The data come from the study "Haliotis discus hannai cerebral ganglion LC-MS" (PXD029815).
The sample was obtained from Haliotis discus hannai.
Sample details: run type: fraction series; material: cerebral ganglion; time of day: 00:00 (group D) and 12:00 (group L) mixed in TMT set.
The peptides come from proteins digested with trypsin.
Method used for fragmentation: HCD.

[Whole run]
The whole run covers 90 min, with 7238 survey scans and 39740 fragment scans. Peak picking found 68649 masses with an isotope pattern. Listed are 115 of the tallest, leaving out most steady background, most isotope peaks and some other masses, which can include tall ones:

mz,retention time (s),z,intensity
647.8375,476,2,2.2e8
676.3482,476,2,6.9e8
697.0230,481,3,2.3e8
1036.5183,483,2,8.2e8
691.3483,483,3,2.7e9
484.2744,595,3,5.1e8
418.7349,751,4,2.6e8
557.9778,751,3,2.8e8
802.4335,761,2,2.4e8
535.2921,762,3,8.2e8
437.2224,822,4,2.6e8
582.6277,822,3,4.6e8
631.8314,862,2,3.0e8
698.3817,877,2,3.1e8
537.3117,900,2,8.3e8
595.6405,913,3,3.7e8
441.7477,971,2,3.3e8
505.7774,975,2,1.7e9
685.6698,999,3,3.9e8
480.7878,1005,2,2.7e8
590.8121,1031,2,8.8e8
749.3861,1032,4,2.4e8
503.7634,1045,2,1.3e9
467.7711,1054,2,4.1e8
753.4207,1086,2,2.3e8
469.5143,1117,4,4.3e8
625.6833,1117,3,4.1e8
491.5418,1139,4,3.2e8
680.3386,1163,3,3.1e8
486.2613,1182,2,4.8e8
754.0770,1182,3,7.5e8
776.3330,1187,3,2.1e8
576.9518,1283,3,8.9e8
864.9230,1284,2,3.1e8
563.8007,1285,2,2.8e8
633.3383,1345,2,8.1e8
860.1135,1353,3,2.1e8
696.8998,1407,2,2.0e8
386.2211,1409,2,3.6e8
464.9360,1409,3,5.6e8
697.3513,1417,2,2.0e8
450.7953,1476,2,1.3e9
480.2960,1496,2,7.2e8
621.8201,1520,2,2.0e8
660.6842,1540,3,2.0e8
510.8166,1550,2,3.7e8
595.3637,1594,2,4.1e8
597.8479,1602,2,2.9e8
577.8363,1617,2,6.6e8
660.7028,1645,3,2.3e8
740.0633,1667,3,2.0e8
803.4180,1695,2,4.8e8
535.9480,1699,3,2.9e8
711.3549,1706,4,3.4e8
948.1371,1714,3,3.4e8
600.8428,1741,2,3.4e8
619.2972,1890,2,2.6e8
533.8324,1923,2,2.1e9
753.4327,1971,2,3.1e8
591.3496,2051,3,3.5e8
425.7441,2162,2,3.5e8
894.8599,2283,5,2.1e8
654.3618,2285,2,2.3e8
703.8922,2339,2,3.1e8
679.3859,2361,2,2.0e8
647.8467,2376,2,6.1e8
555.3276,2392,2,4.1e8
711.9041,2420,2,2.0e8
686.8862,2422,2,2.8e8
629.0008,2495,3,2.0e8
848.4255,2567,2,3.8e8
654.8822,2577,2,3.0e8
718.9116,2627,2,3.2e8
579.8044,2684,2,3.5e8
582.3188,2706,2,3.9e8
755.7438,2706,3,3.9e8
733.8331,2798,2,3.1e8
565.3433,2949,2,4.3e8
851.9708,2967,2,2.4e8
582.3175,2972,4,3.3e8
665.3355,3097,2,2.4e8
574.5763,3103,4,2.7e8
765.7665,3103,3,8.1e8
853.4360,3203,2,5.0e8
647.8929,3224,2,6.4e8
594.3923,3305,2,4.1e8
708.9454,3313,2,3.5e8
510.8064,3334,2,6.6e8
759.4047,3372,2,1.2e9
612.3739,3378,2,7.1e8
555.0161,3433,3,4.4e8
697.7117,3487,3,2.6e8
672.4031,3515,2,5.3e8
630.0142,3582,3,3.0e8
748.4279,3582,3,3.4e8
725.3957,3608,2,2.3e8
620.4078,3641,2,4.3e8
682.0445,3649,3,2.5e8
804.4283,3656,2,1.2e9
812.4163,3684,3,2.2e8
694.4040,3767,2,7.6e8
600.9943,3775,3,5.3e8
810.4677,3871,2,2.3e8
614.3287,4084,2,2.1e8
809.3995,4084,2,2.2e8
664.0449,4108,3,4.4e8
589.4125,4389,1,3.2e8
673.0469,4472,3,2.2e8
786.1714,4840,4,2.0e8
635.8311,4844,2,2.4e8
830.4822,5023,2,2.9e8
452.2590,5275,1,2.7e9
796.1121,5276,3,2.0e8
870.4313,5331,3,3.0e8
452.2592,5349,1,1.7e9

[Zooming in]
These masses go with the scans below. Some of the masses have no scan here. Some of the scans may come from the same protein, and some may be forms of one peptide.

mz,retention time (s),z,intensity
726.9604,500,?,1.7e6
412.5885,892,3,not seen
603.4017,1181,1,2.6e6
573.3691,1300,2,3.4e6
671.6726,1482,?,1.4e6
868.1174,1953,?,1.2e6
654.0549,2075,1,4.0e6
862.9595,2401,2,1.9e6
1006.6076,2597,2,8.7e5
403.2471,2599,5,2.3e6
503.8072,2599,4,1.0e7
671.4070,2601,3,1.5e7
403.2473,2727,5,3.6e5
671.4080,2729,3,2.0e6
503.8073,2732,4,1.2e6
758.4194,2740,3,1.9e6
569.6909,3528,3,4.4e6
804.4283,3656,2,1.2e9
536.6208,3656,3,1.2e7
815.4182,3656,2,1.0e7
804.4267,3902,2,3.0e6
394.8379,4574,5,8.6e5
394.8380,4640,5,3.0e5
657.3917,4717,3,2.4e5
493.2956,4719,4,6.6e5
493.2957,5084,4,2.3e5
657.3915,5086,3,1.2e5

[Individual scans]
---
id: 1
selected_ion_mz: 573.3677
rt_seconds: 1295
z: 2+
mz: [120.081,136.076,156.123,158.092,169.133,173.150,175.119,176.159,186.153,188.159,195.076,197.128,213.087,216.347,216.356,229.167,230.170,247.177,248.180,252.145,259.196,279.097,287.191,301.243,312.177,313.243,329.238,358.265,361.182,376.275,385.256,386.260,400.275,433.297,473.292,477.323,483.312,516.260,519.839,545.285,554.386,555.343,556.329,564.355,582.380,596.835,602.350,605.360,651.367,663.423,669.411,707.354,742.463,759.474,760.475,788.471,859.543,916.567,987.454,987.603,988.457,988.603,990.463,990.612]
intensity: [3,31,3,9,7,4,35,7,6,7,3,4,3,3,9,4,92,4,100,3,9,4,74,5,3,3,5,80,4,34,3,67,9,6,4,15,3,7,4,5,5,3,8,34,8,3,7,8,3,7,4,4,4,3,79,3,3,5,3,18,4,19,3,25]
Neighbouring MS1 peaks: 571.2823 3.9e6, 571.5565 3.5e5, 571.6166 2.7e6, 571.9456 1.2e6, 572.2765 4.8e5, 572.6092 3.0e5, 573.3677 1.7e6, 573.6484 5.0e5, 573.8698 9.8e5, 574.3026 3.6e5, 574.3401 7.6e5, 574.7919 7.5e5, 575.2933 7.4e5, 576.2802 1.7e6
Peptide matches:
1. (+229.16)-GVPVSTK(+229.16) (confidence 0.99)
From: Hemocyanin type 1 (A0A7R6RYX0, Haliotis discus)
Peaks accounted for:
| m/z | ion |
|---|---|
| 376.275 | y(1) |
| 477.323 | y(2) |
| 564.355 | y(3) |
| 663.423 | y(4) |
| 760.475 | y(5) |
| 859.543 | y(6) |
| 287.191 | b(1) |
| 386.260 | b(2) |
| 483.312 | b(3) |
| 582.380 | b(4) |
| 669.411 | b(5) |
| 742.463 | y(5)-H2O |
| 259.196 | a(1) |
| 358.265 | a(2) |
| 554.386 | a(4) |
| 169.133 | int. VP-CO |
| 197.128 | int. VP |
| 230.170 | intact tag |

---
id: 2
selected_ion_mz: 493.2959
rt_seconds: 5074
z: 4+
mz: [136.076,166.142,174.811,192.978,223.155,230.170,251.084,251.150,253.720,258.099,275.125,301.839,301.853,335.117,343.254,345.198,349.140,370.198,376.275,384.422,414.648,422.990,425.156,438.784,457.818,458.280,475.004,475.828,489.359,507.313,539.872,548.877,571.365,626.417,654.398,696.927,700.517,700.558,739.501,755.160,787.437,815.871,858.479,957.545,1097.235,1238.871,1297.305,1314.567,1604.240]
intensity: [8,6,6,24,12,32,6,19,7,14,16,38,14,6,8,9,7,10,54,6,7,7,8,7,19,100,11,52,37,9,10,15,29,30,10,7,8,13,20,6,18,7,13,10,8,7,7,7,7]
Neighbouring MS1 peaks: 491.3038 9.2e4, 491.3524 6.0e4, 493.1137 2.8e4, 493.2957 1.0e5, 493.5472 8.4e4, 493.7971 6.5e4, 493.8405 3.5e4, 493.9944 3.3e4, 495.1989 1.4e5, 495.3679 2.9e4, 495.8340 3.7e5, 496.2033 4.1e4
Peptide matches:
1. (+229.16)-LDITDAVHHLHLK(+229.16) (confidence 0.99)
From: Hemocyanin type 1 (A0A7R6RYX0, Haliotis discus)
Peaks accounted for:
| m/z | ion |
|---|---|
| 376.275 | y(1) |
| 489.359 | y(2) |
| 626.417 | y(3) |
| 739.501 | y(4) |
| 438.784 | y(5)++ |
| 507.313 | y(6)++ |
| 343.254 | b(1) |
| 458.280 | b(2) |
| 571.365 | b(3) |
| 787.437 | b(5) |
| 858.479 | b(6) |
| 957.545 | b(7) |
| 654.398 | b(4)-H2O |
| 223.155 | int. HL-CO |
| 251.150 | int. HL |
| 275.125 | int. HH |
| 230.170 | intact tag |

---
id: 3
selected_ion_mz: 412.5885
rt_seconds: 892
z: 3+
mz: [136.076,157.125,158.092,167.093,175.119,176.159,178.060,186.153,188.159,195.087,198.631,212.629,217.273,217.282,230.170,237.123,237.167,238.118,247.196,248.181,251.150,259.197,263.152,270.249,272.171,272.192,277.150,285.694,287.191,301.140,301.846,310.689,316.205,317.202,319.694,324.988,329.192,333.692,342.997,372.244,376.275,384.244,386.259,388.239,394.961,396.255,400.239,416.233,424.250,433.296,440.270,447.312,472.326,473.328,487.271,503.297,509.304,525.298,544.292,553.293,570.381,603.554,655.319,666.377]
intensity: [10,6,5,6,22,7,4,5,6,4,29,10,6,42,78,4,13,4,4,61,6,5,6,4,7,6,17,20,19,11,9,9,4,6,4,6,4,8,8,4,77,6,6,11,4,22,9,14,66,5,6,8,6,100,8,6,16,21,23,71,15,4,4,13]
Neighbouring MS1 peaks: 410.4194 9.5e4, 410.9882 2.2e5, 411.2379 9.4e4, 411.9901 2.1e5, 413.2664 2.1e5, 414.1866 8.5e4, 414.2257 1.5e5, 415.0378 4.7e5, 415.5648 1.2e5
Peptide matches:
1. (+229.16)-GHELPPK(+229.16) (confidence 0.95)
From: Hemocyanin type 1 (A0A7R6RYX0, Haliotis discus)
Peaks accounted for:
| m/z | ion |
|---|---|
| 376.275 | y(1) |
| 473.328 | y(2) |
| 237.167 | y(2)++ |
| 570.381 | y(3) |
| 285.694 | y(3)++ |
| 287.191 | b(1) |
| 424.250 | b(2) |
| 212.629 | b(2)++ |
| 553.293 | b(3) |
| 277.150 | b(3)++ |
| 666.377 | b(4) |
| 333.692 | b(4)++ |
| 259.197 | a(1) |
| 396.255 | a(2) |
| 525.298 | a(3) |
| 230.170 | intact tag |

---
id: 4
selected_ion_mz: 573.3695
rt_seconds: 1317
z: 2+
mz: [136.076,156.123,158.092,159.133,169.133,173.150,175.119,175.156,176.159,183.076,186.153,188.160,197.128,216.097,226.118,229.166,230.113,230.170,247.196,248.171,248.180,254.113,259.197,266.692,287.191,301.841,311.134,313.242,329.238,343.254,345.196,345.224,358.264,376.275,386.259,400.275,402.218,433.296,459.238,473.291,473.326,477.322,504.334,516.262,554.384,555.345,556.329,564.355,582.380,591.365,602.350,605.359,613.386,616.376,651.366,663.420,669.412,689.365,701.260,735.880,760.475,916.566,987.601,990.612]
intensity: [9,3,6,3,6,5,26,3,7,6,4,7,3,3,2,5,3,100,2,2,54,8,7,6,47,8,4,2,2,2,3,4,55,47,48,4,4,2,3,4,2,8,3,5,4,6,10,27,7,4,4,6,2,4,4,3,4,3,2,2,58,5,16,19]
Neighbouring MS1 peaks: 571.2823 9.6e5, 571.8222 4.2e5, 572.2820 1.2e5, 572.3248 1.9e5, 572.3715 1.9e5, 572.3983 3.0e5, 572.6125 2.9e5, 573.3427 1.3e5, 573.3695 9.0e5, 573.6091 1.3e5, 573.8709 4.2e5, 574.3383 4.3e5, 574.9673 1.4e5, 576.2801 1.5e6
The same precursor as scan 1 and at about the same time. Recurring here: scan 1's b(2), b(4), b(5), y(1), y(2), y(3), y(4) and y(5).
Peptide matches:
1. (+229.16)-GVPVSTK(+229.16) (confidence 0.99)
From: Hemocyanin type 1 (A0A7R6RYX0, Haliotis discus)
Peaks accounted for:
| m/z | ion |
|---|---|
| 376.275 | y(1) |
| 477.322 | y(2) |
| 564.355 | y(3) |
| 663.420 | y(4) |
| 760.475 | y(5) |
| 287.191 | b(1) |
| 386.259 | b(2) |
| 582.380 | b(4) |
| 669.412 | b(5) |
| 259.197 | a(1) |
| 358.264 | a(2) |
| 554.384 | a(4) |
| 169.133 | int. VP-CO |
| 197.128 | int. VP |
| 230.170 | intact tag |

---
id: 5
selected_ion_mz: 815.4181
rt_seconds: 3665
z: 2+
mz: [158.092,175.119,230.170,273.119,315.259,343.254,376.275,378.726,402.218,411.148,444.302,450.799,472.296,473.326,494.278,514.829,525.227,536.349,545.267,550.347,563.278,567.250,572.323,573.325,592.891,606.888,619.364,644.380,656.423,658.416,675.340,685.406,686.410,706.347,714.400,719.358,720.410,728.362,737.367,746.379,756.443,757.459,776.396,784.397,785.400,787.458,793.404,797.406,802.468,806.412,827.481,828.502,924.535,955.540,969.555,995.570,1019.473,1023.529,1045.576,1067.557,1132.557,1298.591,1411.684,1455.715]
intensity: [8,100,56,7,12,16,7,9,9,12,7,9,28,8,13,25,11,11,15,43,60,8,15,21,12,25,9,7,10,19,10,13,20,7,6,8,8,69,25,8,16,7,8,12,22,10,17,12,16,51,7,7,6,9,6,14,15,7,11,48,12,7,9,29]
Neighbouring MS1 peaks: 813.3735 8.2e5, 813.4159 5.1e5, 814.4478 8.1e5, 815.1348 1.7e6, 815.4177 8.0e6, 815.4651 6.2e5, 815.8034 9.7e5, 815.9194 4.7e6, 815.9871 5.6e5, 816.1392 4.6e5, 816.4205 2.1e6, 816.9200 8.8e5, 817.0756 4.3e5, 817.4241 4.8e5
Peptide matches: unidentified

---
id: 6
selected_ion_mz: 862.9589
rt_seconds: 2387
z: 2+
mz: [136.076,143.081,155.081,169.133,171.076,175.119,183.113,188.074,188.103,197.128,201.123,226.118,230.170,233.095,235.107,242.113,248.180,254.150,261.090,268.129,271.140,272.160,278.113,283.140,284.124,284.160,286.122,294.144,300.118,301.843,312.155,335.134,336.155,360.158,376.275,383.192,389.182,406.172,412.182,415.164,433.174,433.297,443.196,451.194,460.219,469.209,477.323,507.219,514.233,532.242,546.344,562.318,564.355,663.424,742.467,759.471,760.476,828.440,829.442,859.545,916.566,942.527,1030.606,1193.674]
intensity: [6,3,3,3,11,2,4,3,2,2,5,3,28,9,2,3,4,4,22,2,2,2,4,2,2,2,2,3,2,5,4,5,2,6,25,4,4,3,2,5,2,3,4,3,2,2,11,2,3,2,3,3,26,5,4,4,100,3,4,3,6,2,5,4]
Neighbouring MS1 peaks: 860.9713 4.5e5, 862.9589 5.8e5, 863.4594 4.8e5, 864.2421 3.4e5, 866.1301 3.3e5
Relative to scan 4, the neutral mass is about 579.18 Da heavier. The peaks in common include scan 4's y(1), y(2), y(3), y(4) and y(5).
Peptide matches:
1. MEVTAYNGVPVSTK(+229.16) (confidence 0.99)
From: Hemocyanin type 1 (A0A7R6RYX0, Haliotis discus)
Peaks accounted for:
| m/z | ion |
|---|---|
| 376.275 | y(1) |
| 477.323 | y(2) |
| 564.355 | y(3) |
| 663.424 | y(4) |
| 760.476 | y(5) |
| 859.545 | y(6) |
| 916.566 | y(7) |
| 1030.606 | y(8) |
| 1193.674 | y(9) |
| 261.090 | b(2) |
| 360.158 | b(3) |
| 532.242 | b(5) |
| 546.344 | y(3)-H2O |
| 742.467 | y(5)-H2O |
| 443.196 | b(4)-H2O |
| 514.233 | b(5)-H2O |
| 233.095 | a(2) |
| 169.133 | int. VP-CO |
| 183.113 | int. VT-H2O |
| 197.128 | int. VP |
| 201.123 | int. VT |
| 235.107 | int. AY |
| 254.150 | int. GVP |
| 271.140 | int. NGV |
| 272.160 | int. VTA |
| 278.113 | int. YN |
| 284.160 | int. PVS |
| 335.134 | int. YNG |
| 336.155 | int. TAY |
| 406.172 | int. AYNG |
| 136.076 | immonium Y |
| 230.170 | intact tag |

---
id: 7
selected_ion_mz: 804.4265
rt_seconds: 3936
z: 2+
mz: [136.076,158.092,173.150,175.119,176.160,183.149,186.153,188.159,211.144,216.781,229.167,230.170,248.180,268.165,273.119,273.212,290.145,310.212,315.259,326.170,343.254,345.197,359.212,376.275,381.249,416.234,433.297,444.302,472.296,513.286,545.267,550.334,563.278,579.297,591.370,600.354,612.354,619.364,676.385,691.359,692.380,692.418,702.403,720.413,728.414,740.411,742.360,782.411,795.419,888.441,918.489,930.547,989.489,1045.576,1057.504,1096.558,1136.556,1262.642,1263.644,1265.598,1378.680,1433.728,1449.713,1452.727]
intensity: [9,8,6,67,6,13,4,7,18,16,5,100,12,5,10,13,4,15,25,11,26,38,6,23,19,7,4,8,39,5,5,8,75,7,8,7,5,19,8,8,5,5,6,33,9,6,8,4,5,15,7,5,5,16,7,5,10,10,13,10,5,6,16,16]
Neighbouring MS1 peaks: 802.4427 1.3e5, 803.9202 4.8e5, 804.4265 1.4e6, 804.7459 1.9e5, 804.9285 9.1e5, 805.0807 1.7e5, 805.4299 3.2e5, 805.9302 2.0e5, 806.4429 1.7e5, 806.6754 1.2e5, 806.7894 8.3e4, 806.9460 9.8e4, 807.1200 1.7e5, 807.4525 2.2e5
Peptide matches:
1. (+229.16)-IEFTPIDSSVDR (confidence 0.99)
From: Hemocyanin type 1 (A0A7R6RYX0, Haliotis discus)
Peaks accounted for:
| m/z | ion |
|---|---|
| 175.119 | y(1) |
| 290.145 | y(2) |
| 563.278 | y(5) |
| 888.441 | y(8) |
| 989.489 | y(9) |
| 1136.556 | y(10) |
| 1265.598 | y(11) |
| 343.254 | b(1) |
| 472.296 | b(2) |
| 619.364 | b(3) |
| 720.413 | b(4) |
| 930.547 | b(6) |
| 1045.576 | b(7) |
| 1433.728 | b(11) |
| 158.092 | y(1)-NH3 |
| 273.119 | y(2)-NH3 |
| 545.267 | y(5)-H2O |
| 702.403 | b(4)-H2O |
| 315.259 | a(1) |
| 444.302 | a(2) |
| 591.370 | a(3) |
| 692.418 | a(4) |
| 795.419 | p-H2O++ |
| 183.149 | int. PI-CO |
| 211.144 | int. PI |
| 326.170 | int. PID |
| 230.170 | intact tag |

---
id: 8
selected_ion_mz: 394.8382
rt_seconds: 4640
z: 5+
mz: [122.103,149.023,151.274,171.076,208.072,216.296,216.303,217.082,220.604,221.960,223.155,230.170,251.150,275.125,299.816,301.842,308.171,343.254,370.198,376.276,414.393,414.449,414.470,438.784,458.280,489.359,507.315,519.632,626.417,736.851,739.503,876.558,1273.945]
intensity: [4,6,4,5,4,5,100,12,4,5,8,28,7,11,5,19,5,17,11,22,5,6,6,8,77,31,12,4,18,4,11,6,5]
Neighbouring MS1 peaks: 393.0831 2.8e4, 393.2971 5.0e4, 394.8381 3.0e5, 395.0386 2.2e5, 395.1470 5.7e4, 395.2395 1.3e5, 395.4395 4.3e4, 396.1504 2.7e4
The same neutral mass as scan 2, in a different charge state, but 7 min earlier. The peaks in common include scan 2's b(1), b(2), y(1), y(2), y(3), y(4), y(5)++ and y(6)++.
Peptide matches:
1. (+229.16)-LDITDAVHHLHLK(+229.16) (confidence 0.99)
From: Hemocyanin type 1 (A0A7R6RYX0, Haliotis discus)
Peaks accounted for:
| m/z | ion |
|---|---|
| 376.276 | y(1) |
| 489.359 | y(2) |
| 626.417 | y(3) |
| 739.503 | y(4) |
| 876.558 | y(5) |
| 438.784 | y(5)++ |
| 507.315 | y(6)++ |
| 343.254 | b(1) |
| 458.280 | b(2) |
| 217.082 | int. TD |
| 223.155 | int. HL-CO |
| 251.150 | int. HL |
| 275.125 | int. HH |
| 308.171 | int. AVH |
| 230.170 | intact tag |

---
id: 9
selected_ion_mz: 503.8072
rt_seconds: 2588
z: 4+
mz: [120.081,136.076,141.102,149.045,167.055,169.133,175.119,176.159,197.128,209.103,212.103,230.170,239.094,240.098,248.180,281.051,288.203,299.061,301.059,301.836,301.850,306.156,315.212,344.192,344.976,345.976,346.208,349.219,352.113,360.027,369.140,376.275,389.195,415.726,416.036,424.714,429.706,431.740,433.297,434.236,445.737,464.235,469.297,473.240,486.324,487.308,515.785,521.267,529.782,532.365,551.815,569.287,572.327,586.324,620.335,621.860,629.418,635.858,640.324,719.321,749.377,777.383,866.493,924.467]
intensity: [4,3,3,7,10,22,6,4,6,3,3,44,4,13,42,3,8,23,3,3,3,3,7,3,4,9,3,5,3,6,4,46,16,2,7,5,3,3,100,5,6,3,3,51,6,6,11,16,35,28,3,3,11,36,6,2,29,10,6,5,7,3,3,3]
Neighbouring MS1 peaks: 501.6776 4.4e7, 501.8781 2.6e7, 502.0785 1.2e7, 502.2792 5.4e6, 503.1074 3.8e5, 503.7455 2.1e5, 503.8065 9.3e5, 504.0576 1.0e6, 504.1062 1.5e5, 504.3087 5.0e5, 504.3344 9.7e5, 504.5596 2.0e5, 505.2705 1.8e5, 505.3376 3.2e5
Peptide matches:
1. (+229.16)-PAHASHDILVIPVGK(+229.16) (confidence 0.99)
From: Hemocyanin type 1 (A0A7R6RYX0, Haliotis discus)
Peaks accounted for:
| m/z | ion |
|---|---|
| 376.275 | y(1) |
| 433.297 | y(2) |
| 532.365 | y(3) |
| 629.418 | y(4) |
| 315.212 | y(4)++ |
| 415.726 | b(6)++ |
| 473.240 | b(7)++ |
| 529.782 | b(8)++ |
| 586.324 | b(9)++ |
| 635.858 | b(10)++ |
| 464.235 | b(7)-H2O++ |
| 169.133 | int. PV-CO |
| 197.128 | int. PV |
| 209.103 | int. AH |
| 230.170 | intact tag |

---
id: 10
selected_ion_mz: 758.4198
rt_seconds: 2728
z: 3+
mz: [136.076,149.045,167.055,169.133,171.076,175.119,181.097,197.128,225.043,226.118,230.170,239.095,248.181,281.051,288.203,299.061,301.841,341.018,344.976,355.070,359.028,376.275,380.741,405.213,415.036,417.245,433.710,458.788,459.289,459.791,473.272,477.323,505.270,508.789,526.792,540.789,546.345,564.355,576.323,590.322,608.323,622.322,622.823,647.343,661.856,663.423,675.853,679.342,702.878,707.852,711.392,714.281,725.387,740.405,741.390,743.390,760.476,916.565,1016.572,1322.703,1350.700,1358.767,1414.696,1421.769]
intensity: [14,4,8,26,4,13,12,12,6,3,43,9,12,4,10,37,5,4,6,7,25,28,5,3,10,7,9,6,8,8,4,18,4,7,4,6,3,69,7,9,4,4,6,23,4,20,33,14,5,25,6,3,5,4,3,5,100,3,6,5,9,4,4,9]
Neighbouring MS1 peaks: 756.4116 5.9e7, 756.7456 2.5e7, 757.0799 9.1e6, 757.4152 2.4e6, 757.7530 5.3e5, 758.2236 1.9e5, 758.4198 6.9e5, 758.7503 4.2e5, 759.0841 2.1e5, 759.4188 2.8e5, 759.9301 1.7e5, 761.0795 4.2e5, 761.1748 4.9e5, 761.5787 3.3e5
Compared with scan 6, this peptide measures about 548.33 Da heavier. Shared peaks include that scan's y(1), y(2), y(3), y(4), y(5) and y(7).
Peptide matches:
1. (+229.16)-FRM(+15.99)EVTAYNGVPVSTK(+229.16) (confidence 0.99)
From: Hemocyanin type 1 (A0A7R6RYX0, Haliotis discus)
Peaks accounted for:
| m/z | ion |
|---|---|
| 376.275 | y(1) |
| 477.323 | y(2) |
| 564.355 | y(3) |
| 663.423 | y(4) |
| 760.476 | y(5) |
| 380.741 | y(5)++ |
| 916.565 | y(7) |
| 458.788 | y(7)++ |
| 405.213 | b(4)++ |
| 505.270 | b(6)++ |
| 540.789 | b(7)++ |
| 622.322 | b(8)++ |
| 679.342 | b(9)++ |
| 1414.696 | b(10) |
| 707.852 | b(10)++ |
| 546.345 | y(3)-H2O |
| 1016.572 | b(7)-CH4SO |
| 1350.700 | b(10)-CH4SO |
| 169.133 | int. VP-CO |
| 197.128 | int. VP |
| 136.076 | immonium Y |
| 230.170 | intact tag |

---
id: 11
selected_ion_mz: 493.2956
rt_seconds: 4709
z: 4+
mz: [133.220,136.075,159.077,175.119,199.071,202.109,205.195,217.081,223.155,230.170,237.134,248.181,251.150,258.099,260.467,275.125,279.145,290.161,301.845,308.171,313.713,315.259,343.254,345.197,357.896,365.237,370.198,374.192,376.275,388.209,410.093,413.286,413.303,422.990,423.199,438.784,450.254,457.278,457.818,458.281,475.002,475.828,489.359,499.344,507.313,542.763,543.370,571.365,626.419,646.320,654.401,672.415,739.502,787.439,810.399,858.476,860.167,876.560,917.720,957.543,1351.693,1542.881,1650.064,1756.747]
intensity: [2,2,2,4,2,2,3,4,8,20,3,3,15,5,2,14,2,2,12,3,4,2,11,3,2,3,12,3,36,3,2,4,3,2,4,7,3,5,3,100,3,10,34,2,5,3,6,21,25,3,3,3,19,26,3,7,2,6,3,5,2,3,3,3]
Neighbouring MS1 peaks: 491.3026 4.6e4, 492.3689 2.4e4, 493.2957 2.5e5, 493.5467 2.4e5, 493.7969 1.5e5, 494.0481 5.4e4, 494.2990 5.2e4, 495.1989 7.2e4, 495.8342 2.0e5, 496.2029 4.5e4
The same precursor as scan 2, but 6 min earlier. Shared peaks include scan 2's b(6), b(7), y(1), y(2), y(3), y(4), y(5)++ and y(6)++.
Peptide matches:
1. (+229.16)-LDITDAVHHLHLK(+229.16) (confidence 0.99)
From: Hemocyanin type 1 (A0A7R6RYX0, Haliotis discus)
Peaks accounted for:
| m/z | ion |
|---|---|
| 376.275 | y(1) |
| 489.359 | y(2) |
| 626.419 | y(3) |
| 313.713 | y(3)++ |
| 739.502 | y(4) |
| 876.560 | y(5) |
| 438.784 | y(5)++ |
| 507.313 | y(6)++ |
| 343.254 | b(1) |
| 458.281 | b(2) |
| 571.365 | b(3) |
| 672.415 | b(4) |
| 787.439 | b(5) |
| 858.476 | b(6) |
| 957.543 | b(7) |
| 654.401 | b(4)-H2O |
| 315.259 | a(1) |
| 543.370 | a(3) |
| 199.071 | int. TD-H2O |
| 217.081 | int. TD |
| 223.155 | int. HL-CO |
| 237.134 | int. VH |
| 251.150 | int. HL |
| 275.125 | int. HH |
| 308.171 | int. AVH |
| 374.192 | int. VHH |
| 388.209 | int. HHL |
| 423.199 | int. DAVH |
| 230.170 | intact tag |

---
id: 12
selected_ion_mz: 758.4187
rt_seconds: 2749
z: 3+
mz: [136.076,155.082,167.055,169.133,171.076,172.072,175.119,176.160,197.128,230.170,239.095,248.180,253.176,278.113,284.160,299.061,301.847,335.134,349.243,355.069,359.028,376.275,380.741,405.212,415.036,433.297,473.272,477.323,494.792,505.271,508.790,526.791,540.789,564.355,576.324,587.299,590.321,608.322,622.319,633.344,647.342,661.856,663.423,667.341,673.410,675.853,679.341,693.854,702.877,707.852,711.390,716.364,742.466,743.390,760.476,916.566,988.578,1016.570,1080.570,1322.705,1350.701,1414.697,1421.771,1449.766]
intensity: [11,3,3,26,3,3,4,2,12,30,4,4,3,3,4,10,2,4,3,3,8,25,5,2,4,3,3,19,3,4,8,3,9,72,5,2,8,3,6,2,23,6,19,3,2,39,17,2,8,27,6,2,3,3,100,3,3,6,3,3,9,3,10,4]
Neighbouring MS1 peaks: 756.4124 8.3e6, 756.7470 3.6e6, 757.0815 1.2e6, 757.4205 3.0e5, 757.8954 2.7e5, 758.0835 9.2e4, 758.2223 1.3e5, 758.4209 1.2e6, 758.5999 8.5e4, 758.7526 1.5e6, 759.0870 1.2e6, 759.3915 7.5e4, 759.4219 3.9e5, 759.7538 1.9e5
The same precursor as scan 10 and at about the same time. Recurring here: that scan's b(10)++, y(1), y(2), y(3), y(4), y(5), y(5)++ and y(7).
Peptide matches:
1. (+229.16)-FRM(+15.99)EVTAYNGVPVSTK(+229.16) (confidence 0.99)
From: Hemocyanin type 1 (A0A7R6RYX0, Haliotis discus)
Peaks accounted for:
| m/z | ion |
|---|---|
| 376.275 | y(1) |
| 477.323 | y(2) |
| 564.355 | y(3) |
| 663.423 | y(4) |
| 760.476 | y(5) |
| 380.741 | y(5)++ |
| 916.566 | y(7) |
| 405.212 | b(4)++ |
| 505.271 | b(6)++ |
| 1080.570 | b(7) |
| 540.789 | b(7)++ |
| 622.319 | b(8)++ |
| 679.341 | b(9)++ |
| 1414.697 | b(10) |
| 707.852 | b(10)++ |
| 742.466 | y(5)-H2O |
| 1016.570 | b(7)-CH4SO |
| 1350.701 | b(10)-CH4SO |
| 1449.766 | b(11)-CH4SO |
| 349.243 | a(1) |
| 169.133 | int. VP-CO |
| 172.072 | int. NG |
| 197.128 | int. VP |
| 278.113 | int. YN |
| 284.160 | int. PVS |
| 335.134 | int. YNG |
| 136.076 | immonium Y |
| 230.170 | intact tag |

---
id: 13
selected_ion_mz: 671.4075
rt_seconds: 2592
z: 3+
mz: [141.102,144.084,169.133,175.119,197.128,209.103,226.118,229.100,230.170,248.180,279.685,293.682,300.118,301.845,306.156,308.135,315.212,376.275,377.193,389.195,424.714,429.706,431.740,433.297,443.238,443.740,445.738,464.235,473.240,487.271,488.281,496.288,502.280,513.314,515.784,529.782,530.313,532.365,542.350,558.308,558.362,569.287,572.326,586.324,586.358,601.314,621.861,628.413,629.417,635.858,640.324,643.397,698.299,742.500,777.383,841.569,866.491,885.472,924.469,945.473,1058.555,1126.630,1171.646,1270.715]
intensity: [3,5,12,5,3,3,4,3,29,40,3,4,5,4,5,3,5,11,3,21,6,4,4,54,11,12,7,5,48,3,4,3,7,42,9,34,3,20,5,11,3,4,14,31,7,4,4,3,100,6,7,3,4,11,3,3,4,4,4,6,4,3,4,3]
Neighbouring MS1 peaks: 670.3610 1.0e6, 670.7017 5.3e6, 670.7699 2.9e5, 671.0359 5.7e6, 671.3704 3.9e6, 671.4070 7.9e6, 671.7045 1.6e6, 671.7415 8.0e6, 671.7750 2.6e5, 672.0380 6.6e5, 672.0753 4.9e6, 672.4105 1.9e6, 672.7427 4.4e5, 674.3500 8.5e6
The same neutral mass as scan 9, at another charge and at about the same time. Recurring here: that scan's b(8)++, b(9)++, b(10)++, y(1), y(2), y(3), y(4) and y(4)++.
Peptide matches:
1. (+229.16)-PAHASHDILVIPVGK(+229.16) (confidence 0.99)
From: Hemocyanin type 1 (A0A7R6RYX0, Haliotis discus)
Peaks accounted for:
| m/z | ion |
|---|---|
| 376.275 | y(1) |
| 433.297 | y(2) |
| 532.365 | y(3) |
| 629.417 | y(4) |
| 315.212 | y(4)++ |
| 742.500 | y(5) |
| 841.569 | y(6) |
| 945.473 | b(7) |
| 473.240 | b(7)++ |
| 1058.555 | b(8) |
| 529.782 | b(8)++ |
| 1171.646 | b(9) |
| 586.324 | b(9)++ |
| 1270.715 | b(10) |
| 635.858 | b(10)++ |
| 464.235 | b(7)-H2O++ |
| 169.133 | int. PV-CO |
| 197.128 | int. PV |
| 209.103 | int. AH |
| 230.170 | intact tag |

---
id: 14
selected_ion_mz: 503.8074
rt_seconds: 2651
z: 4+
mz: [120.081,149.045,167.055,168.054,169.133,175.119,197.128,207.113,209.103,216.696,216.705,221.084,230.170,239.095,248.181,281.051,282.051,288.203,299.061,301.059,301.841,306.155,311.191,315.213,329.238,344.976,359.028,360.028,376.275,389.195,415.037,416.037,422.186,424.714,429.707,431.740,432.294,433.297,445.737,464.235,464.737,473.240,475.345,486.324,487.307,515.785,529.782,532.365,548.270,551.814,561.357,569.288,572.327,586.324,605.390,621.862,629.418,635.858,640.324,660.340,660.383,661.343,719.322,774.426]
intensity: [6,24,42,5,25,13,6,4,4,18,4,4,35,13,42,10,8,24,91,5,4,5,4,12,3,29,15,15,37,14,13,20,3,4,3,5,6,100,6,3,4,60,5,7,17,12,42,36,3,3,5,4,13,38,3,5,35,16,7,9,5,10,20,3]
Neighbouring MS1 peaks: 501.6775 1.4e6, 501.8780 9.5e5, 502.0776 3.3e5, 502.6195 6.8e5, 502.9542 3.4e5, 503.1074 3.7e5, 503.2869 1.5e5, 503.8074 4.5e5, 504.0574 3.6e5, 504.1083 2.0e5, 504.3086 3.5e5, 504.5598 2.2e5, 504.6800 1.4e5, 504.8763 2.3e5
Same neutral mass as scan 13, in a different charge state. The peaks in common include scan 13's b(8)++, b(9)++, b(10)++, y(1), y(2), y(3), y(4) and y(4)++.
Peptide matches:
1. (+229.16)-PAHASHDILVIPVGK(+229.16) (confidence 0.99)
From: Hemocyanin type 1 (A0A7R6RYX0, Haliotis discus)
Peaks accounted for:
| m/z | ion |
|---|---|
| 376.275 | y(1) |
| 433.297 | y(2) |
| 532.365 | y(3) |
| 629.418 | y(4) |
| 315.213 | y(4)++ |
| 473.240 | b(7)++ |
| 529.782 | b(8)++ |
| 586.324 | b(9)++ |
| 635.858 | b(10)++ |
| 464.235 | b(7)-H2O++ |
| 230.170 | intact tag |
| 464.737 | b(7)-H2O++ isotope |

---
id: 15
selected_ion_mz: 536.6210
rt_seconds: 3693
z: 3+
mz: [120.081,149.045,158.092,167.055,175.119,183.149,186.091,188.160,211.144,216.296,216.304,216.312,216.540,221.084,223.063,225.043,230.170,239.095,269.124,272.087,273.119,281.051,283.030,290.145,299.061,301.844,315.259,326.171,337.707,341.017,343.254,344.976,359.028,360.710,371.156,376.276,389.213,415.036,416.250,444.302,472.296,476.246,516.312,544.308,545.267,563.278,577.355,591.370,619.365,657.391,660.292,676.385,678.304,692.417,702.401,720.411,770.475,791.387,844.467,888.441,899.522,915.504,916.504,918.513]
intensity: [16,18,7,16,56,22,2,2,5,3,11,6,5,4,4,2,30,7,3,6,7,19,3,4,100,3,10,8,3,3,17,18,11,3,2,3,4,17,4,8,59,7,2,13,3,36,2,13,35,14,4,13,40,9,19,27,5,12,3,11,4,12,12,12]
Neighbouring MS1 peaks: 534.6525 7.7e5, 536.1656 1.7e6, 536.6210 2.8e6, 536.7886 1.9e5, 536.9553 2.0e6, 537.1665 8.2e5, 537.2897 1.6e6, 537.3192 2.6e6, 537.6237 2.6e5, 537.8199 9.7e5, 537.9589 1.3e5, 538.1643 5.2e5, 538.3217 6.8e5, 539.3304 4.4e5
The same neutral mass as scan 7, in a different charge state, but 4 min earlier. Shared peaks include scan 7's b(1), b(2), b(3), b(4), y(1), y(2), y(5) and y(8).
Peptide matches:
1. (+229.16)-IEFTPIDSSVDR (confidence 0.99)
From: Hemocyanin type 1 (A0A7R6RYX0, Haliotis discus)
Peaks accounted for:
| m/z | ion |
|---|---|
| 175.119 | y(1) |
| 290.145 | y(2) |
| 389.213 | y(3) |
| 476.246 | y(4) |
| 563.278 | y(5) |
| 678.304 | y(6) |
| 791.387 | y(7) |
| 888.441 | y(8) |
| 343.254 | b(1) |
| 472.296 | b(2) |
| 619.365 | b(3) |
| 720.411 | b(4) |
| 158.092 | y(1)-NH3 |
| 273.119 | y(2)-NH3 |
| 545.267 | y(5)-H2O |
| 660.292 | y(6)-H2O |
| 702.401 | b(4)-H2O |
| 315.259 | a(1) |
| 444.302 | a(2) |
| 591.370 | a(3) |
| 692.417 | a(4) |
| 183.149 | int. PI-CO |
| 211.144 | int. PI |
| 326.171 | int. PID |
| 120.081 | immonium F |
| 230.170 | intact tag |

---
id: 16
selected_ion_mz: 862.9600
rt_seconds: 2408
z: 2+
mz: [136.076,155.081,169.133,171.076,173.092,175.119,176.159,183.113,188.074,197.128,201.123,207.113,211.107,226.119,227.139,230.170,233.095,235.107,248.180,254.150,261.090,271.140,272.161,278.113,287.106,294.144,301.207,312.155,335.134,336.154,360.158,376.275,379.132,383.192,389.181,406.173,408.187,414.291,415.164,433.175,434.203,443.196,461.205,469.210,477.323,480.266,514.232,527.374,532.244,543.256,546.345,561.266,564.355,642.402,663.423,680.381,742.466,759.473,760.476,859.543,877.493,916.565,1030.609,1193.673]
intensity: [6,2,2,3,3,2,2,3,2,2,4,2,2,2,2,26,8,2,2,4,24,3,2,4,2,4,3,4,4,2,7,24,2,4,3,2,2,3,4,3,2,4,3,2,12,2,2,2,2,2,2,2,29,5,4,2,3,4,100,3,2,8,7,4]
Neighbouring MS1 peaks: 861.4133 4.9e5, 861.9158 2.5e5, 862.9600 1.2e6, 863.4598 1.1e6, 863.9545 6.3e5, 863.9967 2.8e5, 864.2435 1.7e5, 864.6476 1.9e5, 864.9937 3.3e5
The same precursor as scan 6 and at about the same time. Recurring here: scan 6's y(2), y(3), y(4), y(5), y(6), y(7), y(8) and y(9).
Peptide matches:
1. MEVTAYNGVPVSTK(+229.16) (confidence 0.99)
From: Hemocyanin type 1 (A0A7R6RYX0, Haliotis discus)
Peaks accounted for:
| m/z | ion |
|---|---|
| 376.275 | y(1) |
| 477.323 | y(2) |
| 564.355 | y(3) |
| 663.423 | y(4) |
| 760.476 | y(5) |
| 859.543 | y(6) |
| 916.565 | y(7) |
| 1030.609 | y(8) |
| 1193.673 | y(9) |
| 261.090 | b(2) |
| 360.158 | b(3) |
| 461.205 | b(4) |
| 532.244 | b(5) |
| 546.345 | y(3)-H2O |
| 742.466 | y(5)-H2O |
| 443.196 | b(4)-H2O |
| 514.232 | b(5)-H2O |
| 233.095 | a(2) |
| 155.081 | int. TA-H2O |
| 169.133 | int. VP-CO |
| 173.092 | int. TA |
| 183.113 | int. VT-H2O |
| 197.128 | int. VP |
| 201.123 | int. VT |
| 207.113 | int. AY-CO |
| 235.107 | int. AY |
| 254.150 | int. GVP |
| 271.140 | int. NGV |
| 272.161 | int. VTA |
| 278.113 | int. YN |
| 335.134 | int. YNG |
| 336.154 | int. TAY |
| 406.173 | int. AYNG |
| 434.203 | int. YNGV |
| 136.076 | immonium Y |
| 230.170 | intact tag |

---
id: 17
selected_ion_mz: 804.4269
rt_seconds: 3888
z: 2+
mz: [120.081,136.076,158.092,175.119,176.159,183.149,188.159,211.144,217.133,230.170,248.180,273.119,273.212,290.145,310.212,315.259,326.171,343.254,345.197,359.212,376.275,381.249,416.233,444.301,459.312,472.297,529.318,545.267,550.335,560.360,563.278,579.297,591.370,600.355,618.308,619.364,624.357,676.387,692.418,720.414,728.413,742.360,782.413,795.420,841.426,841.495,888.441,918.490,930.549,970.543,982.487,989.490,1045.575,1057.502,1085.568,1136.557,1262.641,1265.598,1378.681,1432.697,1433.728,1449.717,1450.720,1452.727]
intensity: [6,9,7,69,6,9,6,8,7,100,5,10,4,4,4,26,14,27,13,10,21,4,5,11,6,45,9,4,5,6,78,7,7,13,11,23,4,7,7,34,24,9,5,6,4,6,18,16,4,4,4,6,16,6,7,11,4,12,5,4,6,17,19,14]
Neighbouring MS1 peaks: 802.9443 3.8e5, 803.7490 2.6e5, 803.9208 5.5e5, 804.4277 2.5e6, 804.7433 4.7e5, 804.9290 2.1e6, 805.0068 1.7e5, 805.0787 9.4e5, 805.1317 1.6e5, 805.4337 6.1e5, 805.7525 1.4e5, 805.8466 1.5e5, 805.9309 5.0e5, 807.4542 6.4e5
The same precursor as scan 7. Recurring here: that scan's b(11), y(1), y(2), y(5), y(8), y(9), y(10) and y(11).
Peptide matches:
1. (+229.16)-IEFTPIDSSVDR (confidence 0.99)
From: Hemocyanin type 1 (A0A7R6RYX0, Haliotis discus)
Peaks accounted for:
| m/z | ion |
|---|---|
| 175.119 | y(1) |
| 290.145 | y(2) |
| 563.278 | y(5) |
| 888.441 | y(8) |
| 989.490 | y(9) |
| 1136.557 | y(10) |
| 1265.598 | y(11) |
| 343.254 | b(1) |
| 472.297 | b(2) |
| 619.364 | b(3) |
| 720.414 | b(4) |
| 930.549 | b(6) |
| 1045.575 | b(7) |
| 1433.728 | b(11) |
| 158.092 | y(1)-NH3 |
| 273.119 | y(2)-NH3 |
| 545.267 | y(5)-H2O |
| 315.259 | a(1) |
| 444.301 | a(2) |
| 591.370 | a(3) |
| 692.418 | a(4) |
| 795.420 | p-H2O++ |
| 183.149 | int. PI-CO |
| 211.144 | int. PI |
| 326.171 | int. PID |
| 120.081 | immonium F |
| 230.170 | intact tag |

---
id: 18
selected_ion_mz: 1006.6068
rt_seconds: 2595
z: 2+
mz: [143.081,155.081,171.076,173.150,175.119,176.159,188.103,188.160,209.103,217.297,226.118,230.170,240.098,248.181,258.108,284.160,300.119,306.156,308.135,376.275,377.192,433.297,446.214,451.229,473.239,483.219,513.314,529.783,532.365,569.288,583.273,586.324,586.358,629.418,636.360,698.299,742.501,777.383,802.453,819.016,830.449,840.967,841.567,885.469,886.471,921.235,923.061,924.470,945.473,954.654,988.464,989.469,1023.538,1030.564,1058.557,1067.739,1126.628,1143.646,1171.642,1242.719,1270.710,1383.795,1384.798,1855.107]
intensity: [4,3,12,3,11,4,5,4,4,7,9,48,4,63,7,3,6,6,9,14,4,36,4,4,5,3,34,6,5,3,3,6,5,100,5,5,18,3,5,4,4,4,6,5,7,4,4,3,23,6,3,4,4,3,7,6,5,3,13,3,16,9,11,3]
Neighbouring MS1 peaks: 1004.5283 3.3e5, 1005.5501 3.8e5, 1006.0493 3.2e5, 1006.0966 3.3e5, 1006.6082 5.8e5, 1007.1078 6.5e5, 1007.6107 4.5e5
The same neutral mass as scan 9, in a different charge state and at about the same time. Recurring here: that scan's b(7)++, b(8)++, b(9)++, y(1), y(2), y(3) and y(4).
Peptide matches:
1. (+229.16)-PAHASHDILVIPVGK(+229.16) (confidence 0.99)
From: Hemocyanin type 1 (A0A7R6RYX0, Haliotis discus)
Peaks accounted for:
| m/z | ion |
|---|---|
| 376.275 | y(1) |
| 433.297 | y(2) |
| 532.365 | y(3) |
| 629.418 | y(4) |
| 742.501 | y(5) |
| 841.567 | y(6) |
| 954.654 | y(7) |
| 1067.739 | y(8) |
| 830.449 | b(6) |
| 945.473 | b(7) |
| 473.239 | b(7)++ |
| 1058.557 | b(8) |
| 529.783 | b(8)++ |
| 1171.642 | b(9) |
| 586.324 | b(9)++ |
| 1270.710 | b(10) |
| 1383.795 | b(11) |
| 802.453 | a(6) |
| 1030.564 | a(8) |
| 1143.646 | a(9) |
| 1242.719 | a(10) |
| 209.103 | int. AH |
| 230.170 | intact tag |
| 1384.798 | b(11) isotope |

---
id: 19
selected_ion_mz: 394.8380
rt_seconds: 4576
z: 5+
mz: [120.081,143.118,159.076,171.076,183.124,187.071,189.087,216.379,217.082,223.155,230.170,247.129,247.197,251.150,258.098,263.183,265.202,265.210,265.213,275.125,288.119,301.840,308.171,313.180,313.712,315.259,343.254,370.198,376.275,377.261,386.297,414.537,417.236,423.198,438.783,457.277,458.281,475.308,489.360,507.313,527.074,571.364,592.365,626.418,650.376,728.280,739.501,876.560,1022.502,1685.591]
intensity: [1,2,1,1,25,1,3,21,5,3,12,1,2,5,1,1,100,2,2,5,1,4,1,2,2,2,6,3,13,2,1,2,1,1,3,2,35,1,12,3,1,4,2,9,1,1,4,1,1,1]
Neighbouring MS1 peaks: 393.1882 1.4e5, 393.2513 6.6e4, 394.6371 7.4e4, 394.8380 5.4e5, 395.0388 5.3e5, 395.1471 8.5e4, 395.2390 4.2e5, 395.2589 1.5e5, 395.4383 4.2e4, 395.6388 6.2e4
Same neutral mass as scan 11, in a different charge state, but 2 min earlier. Shared peaks include that scan's y(1), y(2), y(3), y(3)++, y(4), y(5), y(5)++ and y(6)++.
Peptide matches:
1. (+229.16)-LDITDAVHHLHLK(+229.16) (confidence 0.99)
From: Hemocyanin type 1 (A0A7R6RYX0, Haliotis discus)
Peaks accounted for:
| m/z | ion |
|---|---|
| 376.275 | y(1) |
| 489.360 | y(2) |
| 626.418 | y(3) |
| 313.712 | y(3)++ |
| 739.501 | y(4) |
| 876.560 | y(5) |
| 438.783 | y(5)++ |
| 507.313 | y(6)++ |
| 592.365 | y(8)++ |
| 343.254 | b(1) |
| 458.281 | b(2) |
| 571.364 | b(3) |
| 315.259 | a(1) |
| 288.119 | int. TDA |
| 308.171 | int. AVH |
| 423.198 | int. DAVH |
| 230.170 | intact tag |

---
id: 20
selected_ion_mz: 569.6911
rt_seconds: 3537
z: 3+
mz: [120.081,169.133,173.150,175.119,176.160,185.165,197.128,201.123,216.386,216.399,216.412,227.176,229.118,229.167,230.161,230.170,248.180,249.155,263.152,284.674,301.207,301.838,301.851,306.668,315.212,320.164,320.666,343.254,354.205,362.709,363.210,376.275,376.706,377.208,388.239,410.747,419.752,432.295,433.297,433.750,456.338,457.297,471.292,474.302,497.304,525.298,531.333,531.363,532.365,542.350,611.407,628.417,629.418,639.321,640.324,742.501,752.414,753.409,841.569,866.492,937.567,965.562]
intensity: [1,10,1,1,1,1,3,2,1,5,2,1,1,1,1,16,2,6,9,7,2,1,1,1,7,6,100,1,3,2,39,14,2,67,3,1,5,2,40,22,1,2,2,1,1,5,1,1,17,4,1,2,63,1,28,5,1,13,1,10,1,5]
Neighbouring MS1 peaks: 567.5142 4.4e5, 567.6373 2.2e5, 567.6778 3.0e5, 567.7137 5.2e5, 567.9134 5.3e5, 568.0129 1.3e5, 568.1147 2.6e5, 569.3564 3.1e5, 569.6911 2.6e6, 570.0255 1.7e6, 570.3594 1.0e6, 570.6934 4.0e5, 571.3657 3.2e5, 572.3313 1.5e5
Relative to scan 18, this peptide measures about 305.15 Da lighter. Shared peaks include scan 18's y(1), y(2), y(3), y(4), y(5) and y(6). Shifted by that mass, divided by the ion's charge: that scan's b(6) to 525.298 (b(3) here), b(7) to 640.324 (b(4) here), b(7)++ to 320.666 (b(4)++ here), b(8) to 753.409 (b(5) here), b(8)++ to 377.208 (b(5)++ here).
Peptide matches:
1. (+229.16)-ASHDILVIPVGK(+229.16) (confidence 0.99)
From: Hemocyanin type 1 (A0A7R6RYX0, Haliotis discus)
Peaks accounted for:
| m/z | ion |
|---|---|
| 376.275 | y(1) |
| 433.297 | y(2) |
| 532.365 | y(3) |
| 629.418 | y(4) |
| 315.212 | y(4)++ |
| 742.501 | y(5) |
| 841.569 | y(6) |
| 301.207 | b(1) |
| 388.239 | b(2) |
| 525.298 | b(3) |
| 263.152 | b(3)++ |
| 640.324 | b(4) |
| 320.666 | b(4)++ |
| 753.409 | b(5) |
| 377.208 | b(5)++ |
| 866.492 | b(6) |
| 433.750 | b(6)++ |
| 965.562 | b(7) |
| 611.407 | y(4)-H2O |
| 497.304 | a(3) |
| 937.567 | a(7) |
| 169.133 | int. PV-CO |
| 197.128 | int. PV |
| 201.123 | int. DI-CO |
| 227.176 | int. IL |
| 229.118 | int. DI |
| 230.170 | intact tag |

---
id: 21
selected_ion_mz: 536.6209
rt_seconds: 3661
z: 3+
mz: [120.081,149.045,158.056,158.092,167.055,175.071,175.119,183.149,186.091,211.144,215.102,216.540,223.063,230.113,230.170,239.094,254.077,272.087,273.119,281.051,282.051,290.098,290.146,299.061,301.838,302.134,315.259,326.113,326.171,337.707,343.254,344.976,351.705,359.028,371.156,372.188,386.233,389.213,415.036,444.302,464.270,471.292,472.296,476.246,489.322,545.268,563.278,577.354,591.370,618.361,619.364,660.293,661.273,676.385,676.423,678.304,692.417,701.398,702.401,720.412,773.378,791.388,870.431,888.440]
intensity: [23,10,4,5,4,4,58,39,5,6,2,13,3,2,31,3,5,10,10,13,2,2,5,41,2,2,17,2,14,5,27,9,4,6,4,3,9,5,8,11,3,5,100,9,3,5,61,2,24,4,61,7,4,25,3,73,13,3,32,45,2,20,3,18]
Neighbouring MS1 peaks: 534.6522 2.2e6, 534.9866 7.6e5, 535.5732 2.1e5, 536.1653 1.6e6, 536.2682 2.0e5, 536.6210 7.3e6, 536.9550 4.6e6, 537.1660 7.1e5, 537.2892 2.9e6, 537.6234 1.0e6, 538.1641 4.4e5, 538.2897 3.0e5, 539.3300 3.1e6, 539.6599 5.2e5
Same precursor as scan 15. Recurring here: scan 15's y(1), y(2), y(3), y(4), y(5), y(6), y(7) and y(8).
Peptide matches:
1. (+229.16)-IEFTPIDSSVDR (confidence 0.99)
From: Hemocyanin type 1 (A0A7R6RYX0, Haliotis discus)
Peaks accounted for:
| m/z | ion |
|---|---|
| 175.119 | y(1) |
| 290.146 | y(2) |
| 389.213 | y(3) |
| 476.246 | y(4) |
| 563.278 | y(5) |
| 678.304 | y(6) |
| 791.388 | y(7) |
| 888.440 | y(8) |
| 343.254 | b(1) |
| 472.296 | b(2) |
| 619.364 | b(3) |
| 720.412 | b(4) |
| 158.092 | y(1)-NH3 |
| 273.119 | y(2)-NH3 |
| 372.188 | y(3)-NH3 |
| 230.113 | y(4)-NH3++ |
| 545.268 | y(5)-H2O |
| 660.293 | y(6)-H2O |
| 661.273 | y(6)-NH3 |
| 773.378 | y(7)-H2O |
| 870.431 | y(8)-H2O |
| 702.401 | b(4)-H2O |
| 315.259 | a(1) |
| 444.302 | a(2) |
| 591.370 | a(3) |
| 692.417 | a(4) |
| 175.071 | int. SS |
| 183.149 | int. PI-CO |
| 211.144 | int. PI |
| 215.102 | int. VD |
| 272.087 | int. DSS-H2O |
| 290.098 | int. DSS |
| 302.134 | int. SVD |
| 326.171 | int. PID |
| 120.081 | immonium F |
| 230.170 | intact tag |

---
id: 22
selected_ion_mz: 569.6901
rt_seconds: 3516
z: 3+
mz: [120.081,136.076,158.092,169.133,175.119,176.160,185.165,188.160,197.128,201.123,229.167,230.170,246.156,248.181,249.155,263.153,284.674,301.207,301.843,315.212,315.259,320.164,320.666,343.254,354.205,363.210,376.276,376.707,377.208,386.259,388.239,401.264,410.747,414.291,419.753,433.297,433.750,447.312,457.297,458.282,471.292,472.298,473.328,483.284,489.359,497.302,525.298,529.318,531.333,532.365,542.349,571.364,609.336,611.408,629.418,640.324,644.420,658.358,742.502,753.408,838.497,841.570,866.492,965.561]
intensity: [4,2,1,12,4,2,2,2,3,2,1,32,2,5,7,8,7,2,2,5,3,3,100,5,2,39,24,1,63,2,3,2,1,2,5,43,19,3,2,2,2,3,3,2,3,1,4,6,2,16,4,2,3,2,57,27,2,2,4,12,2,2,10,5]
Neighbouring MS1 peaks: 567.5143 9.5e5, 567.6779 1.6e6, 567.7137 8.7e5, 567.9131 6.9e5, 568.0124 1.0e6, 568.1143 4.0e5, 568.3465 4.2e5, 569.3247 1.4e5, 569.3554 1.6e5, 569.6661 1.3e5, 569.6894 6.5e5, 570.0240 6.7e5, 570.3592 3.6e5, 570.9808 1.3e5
Same precursor as scan 20 and at about the same time. The peaks in common include that scan's b(7), y(1), y(2), y(3), y(4), y(4)++, y(5) and y(6).
Peptide matches:
1. (+229.16)-ASHDILVIPVGK(+229.16) (confidence 0.99)
From: Hemocyanin type 1 (A0A7R6RYX0, Haliotis discus)
Peaks accounted for:
| m/z | ion |
|---|---|
| 376.276 | y(1) |
| 433.297 | y(2) |
| 532.365 | y(3) |
| 629.418 | y(4) |
| 315.212 | y(4)++ |
| 742.502 | y(5) |
| 841.570 | y(6) |
| 301.207 | b(1) |
| 388.239 | b(2) |
| 525.298 | b(3) |
| 263.153 | b(3)++ |
| 640.324 | b(4) |
| 320.666 | b(4)++ |
| 753.408 | b(5) |
| 377.208 | b(5)++ |
| 866.492 | b(6) |
| 433.750 | b(6)++ |
| 965.561 | b(7) |
| 483.284 | b(7)++ |
| 611.408 | y(4)-H2O |
| 497.302 | a(3) |
| 838.497 | a(6) |
| 169.133 | int. PV-CO |
| 197.128 | int. PV |
| 230.170 | intact tag |

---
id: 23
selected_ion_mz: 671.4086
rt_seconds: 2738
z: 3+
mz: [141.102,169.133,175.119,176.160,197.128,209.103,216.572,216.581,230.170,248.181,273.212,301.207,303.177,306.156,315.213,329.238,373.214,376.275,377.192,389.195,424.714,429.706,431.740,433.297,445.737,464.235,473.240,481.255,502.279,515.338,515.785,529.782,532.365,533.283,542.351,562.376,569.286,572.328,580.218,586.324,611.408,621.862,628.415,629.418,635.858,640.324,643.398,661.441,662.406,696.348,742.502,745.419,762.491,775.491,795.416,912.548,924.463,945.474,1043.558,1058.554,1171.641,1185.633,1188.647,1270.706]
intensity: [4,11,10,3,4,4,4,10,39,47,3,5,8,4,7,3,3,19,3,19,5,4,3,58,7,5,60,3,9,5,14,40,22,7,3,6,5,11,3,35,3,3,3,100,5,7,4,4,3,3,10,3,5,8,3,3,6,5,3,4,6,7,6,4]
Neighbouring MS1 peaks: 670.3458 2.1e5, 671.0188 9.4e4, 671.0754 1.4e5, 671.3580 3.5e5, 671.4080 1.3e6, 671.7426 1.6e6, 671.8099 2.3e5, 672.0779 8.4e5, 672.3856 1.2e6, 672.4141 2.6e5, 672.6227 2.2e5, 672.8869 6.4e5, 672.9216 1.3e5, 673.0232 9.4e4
The same precursor as scan 13, but 2 min later. Recurring here: that scan's b(10), b(10)++, y(1), y(2), y(3), y(4), y(4)++ and y(5).
Peptide matches:
1. (+229.16)-PAHASHDILVIPVGK(+229.16) (confidence 0.99)
From: Hemocyanin type 1 (A0A7R6RYX0, Haliotis discus)
Peaks accounted for:
| m/z | ion |
|---|---|
| 376.275 | y(1) |
| 433.297 | y(2) |
| 532.365 | y(3) |
| 629.418 | y(4) |
| 315.213 | y(4)++ |
| 742.502 | y(5) |
| 945.474 | b(7) |
| 473.240 | b(7)++ |
| 1058.554 | b(8) |
| 529.782 | b(8)++ |
| 1171.641 | b(9) |
| 586.324 | b(9)++ |
| 1270.706 | b(10) |
| 635.858 | b(10)++ |
| 515.338 | y(3)-NH3 |
| 611.408 | y(4)-H2O |
| 464.235 | b(7)-H2O++ |
| 169.133 | int. PV-CO |
| 197.128 | int. PV |
| 209.103 | int. AH |
| 230.170 | intact tag |

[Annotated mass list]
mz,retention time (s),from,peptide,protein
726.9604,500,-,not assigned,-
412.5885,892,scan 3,(+229.16)-GHELPPK(+229.16),Hemocyanin type 1 (A0A7R6RYX0)
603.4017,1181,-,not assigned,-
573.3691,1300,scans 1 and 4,(+229.16)-GVPVSTK(+229.16),Hemocyanin type 1 (A0A7R6RYX0)
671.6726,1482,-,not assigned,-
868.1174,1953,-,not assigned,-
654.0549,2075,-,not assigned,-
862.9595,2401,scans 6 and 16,MEVTAYNGVPVSTK(+229.16),Hemocyanin type 1 (A0A7R6RYX0)
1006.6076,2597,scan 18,(+229.16)-PAHASHDILVIPVGK(+229.16),Hemocyanin type 1 (A0A7R6RYX0)
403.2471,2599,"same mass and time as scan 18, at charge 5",(+229.16)-PAHASHDILVIPVGK(+229.16),Hemocyanin type 1 (A0A7R6RYX0)
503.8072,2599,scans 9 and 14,(+229.16)-PAHASHDILVIPVGK(+229.16),Hemocyanin type 1 (A0A7R6RYX0)
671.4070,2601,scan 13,(+229.16)-PAHASHDILVIPVGK(+229.16),Hemocyanin type 1 (A0A7R6RYX0)
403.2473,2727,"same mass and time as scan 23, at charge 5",(+229.16)-PAHASHDILVIPVGK(+229.16),Hemocyanin type 1 (A0A7R6RYX0)
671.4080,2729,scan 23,(+229.16)-PAHASHDILVIPVGK(+229.16),Hemocyanin type 1 (A0A7R6RYX0)
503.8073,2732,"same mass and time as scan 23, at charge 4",(+229.16)-PAHASHDILVIPVGK(+229.16),Hemocyanin type 1 (A0A7R6RYX0)
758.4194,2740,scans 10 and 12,(+229.16)-FRM(+15.99)EVTAYNGVPVSTK(+229.16),Hemocyanin type 1 (A0A7R6RYX0)
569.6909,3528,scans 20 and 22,(+229.16)-ASHDILVIPVGK(+229.16),Hemocyanin type 1 (A0A7R6RYX0)
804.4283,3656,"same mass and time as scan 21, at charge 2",(+229.16)-IEFTPIDSSVDR,Hemocyanin type 1 (A0A7R6RYX0)
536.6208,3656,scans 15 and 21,(+229.16)-IEFTPIDSSVDR,Hemocyanin type 1 (A0A7R6RYX0)
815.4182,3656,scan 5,not assigned,-
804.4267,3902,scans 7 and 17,(+229.16)-IEFTPIDSSVDR,Hemocyanin type 1 (A0A7R6RYX0)
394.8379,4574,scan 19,(+229.16)-LDITDAVHHLHLK(+229.16),Hemocyanin type 1 (A0A7R6RYX0)
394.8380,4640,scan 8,(+229.16)-LDITDAVHHLHLK(+229.16),Hemocyanin type 1 (A0A7R6RYX0)
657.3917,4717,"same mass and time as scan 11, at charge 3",(+229.16)-LDITDAVHHLHLK(+229.16),Hemocyanin type 1 (A0A7R6RYX0)
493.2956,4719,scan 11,(+229.16)-LDITDAVHHLHLK(+229.16),Hemocyanin type 1 (A0A7R6RYX0)
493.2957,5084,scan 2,(+229.16)-LDITDAVHHLHLK(+229.16),Hemocyanin type 1 (A0A7R6RYX0)
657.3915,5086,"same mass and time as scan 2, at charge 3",(+229.16)-LDITDAVHHLHLK(+229.16),Hemocyanin type 1 (A0A7R6RYX0)

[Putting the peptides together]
- Scans 1, 2, 3, 4, 6, 7, 8, 9, 10, 11, 12, 13, 14, 15, 16, 17, 18, 19, 20, 21, 22 and 23: 8 peptides of Hemocyanin type 1 (A0A7R6RYX0, Haliotis discus). These scans cover residues 3276-3288, 3294-3309, 3319-3340 and 3349-3360 of its 3420 residues.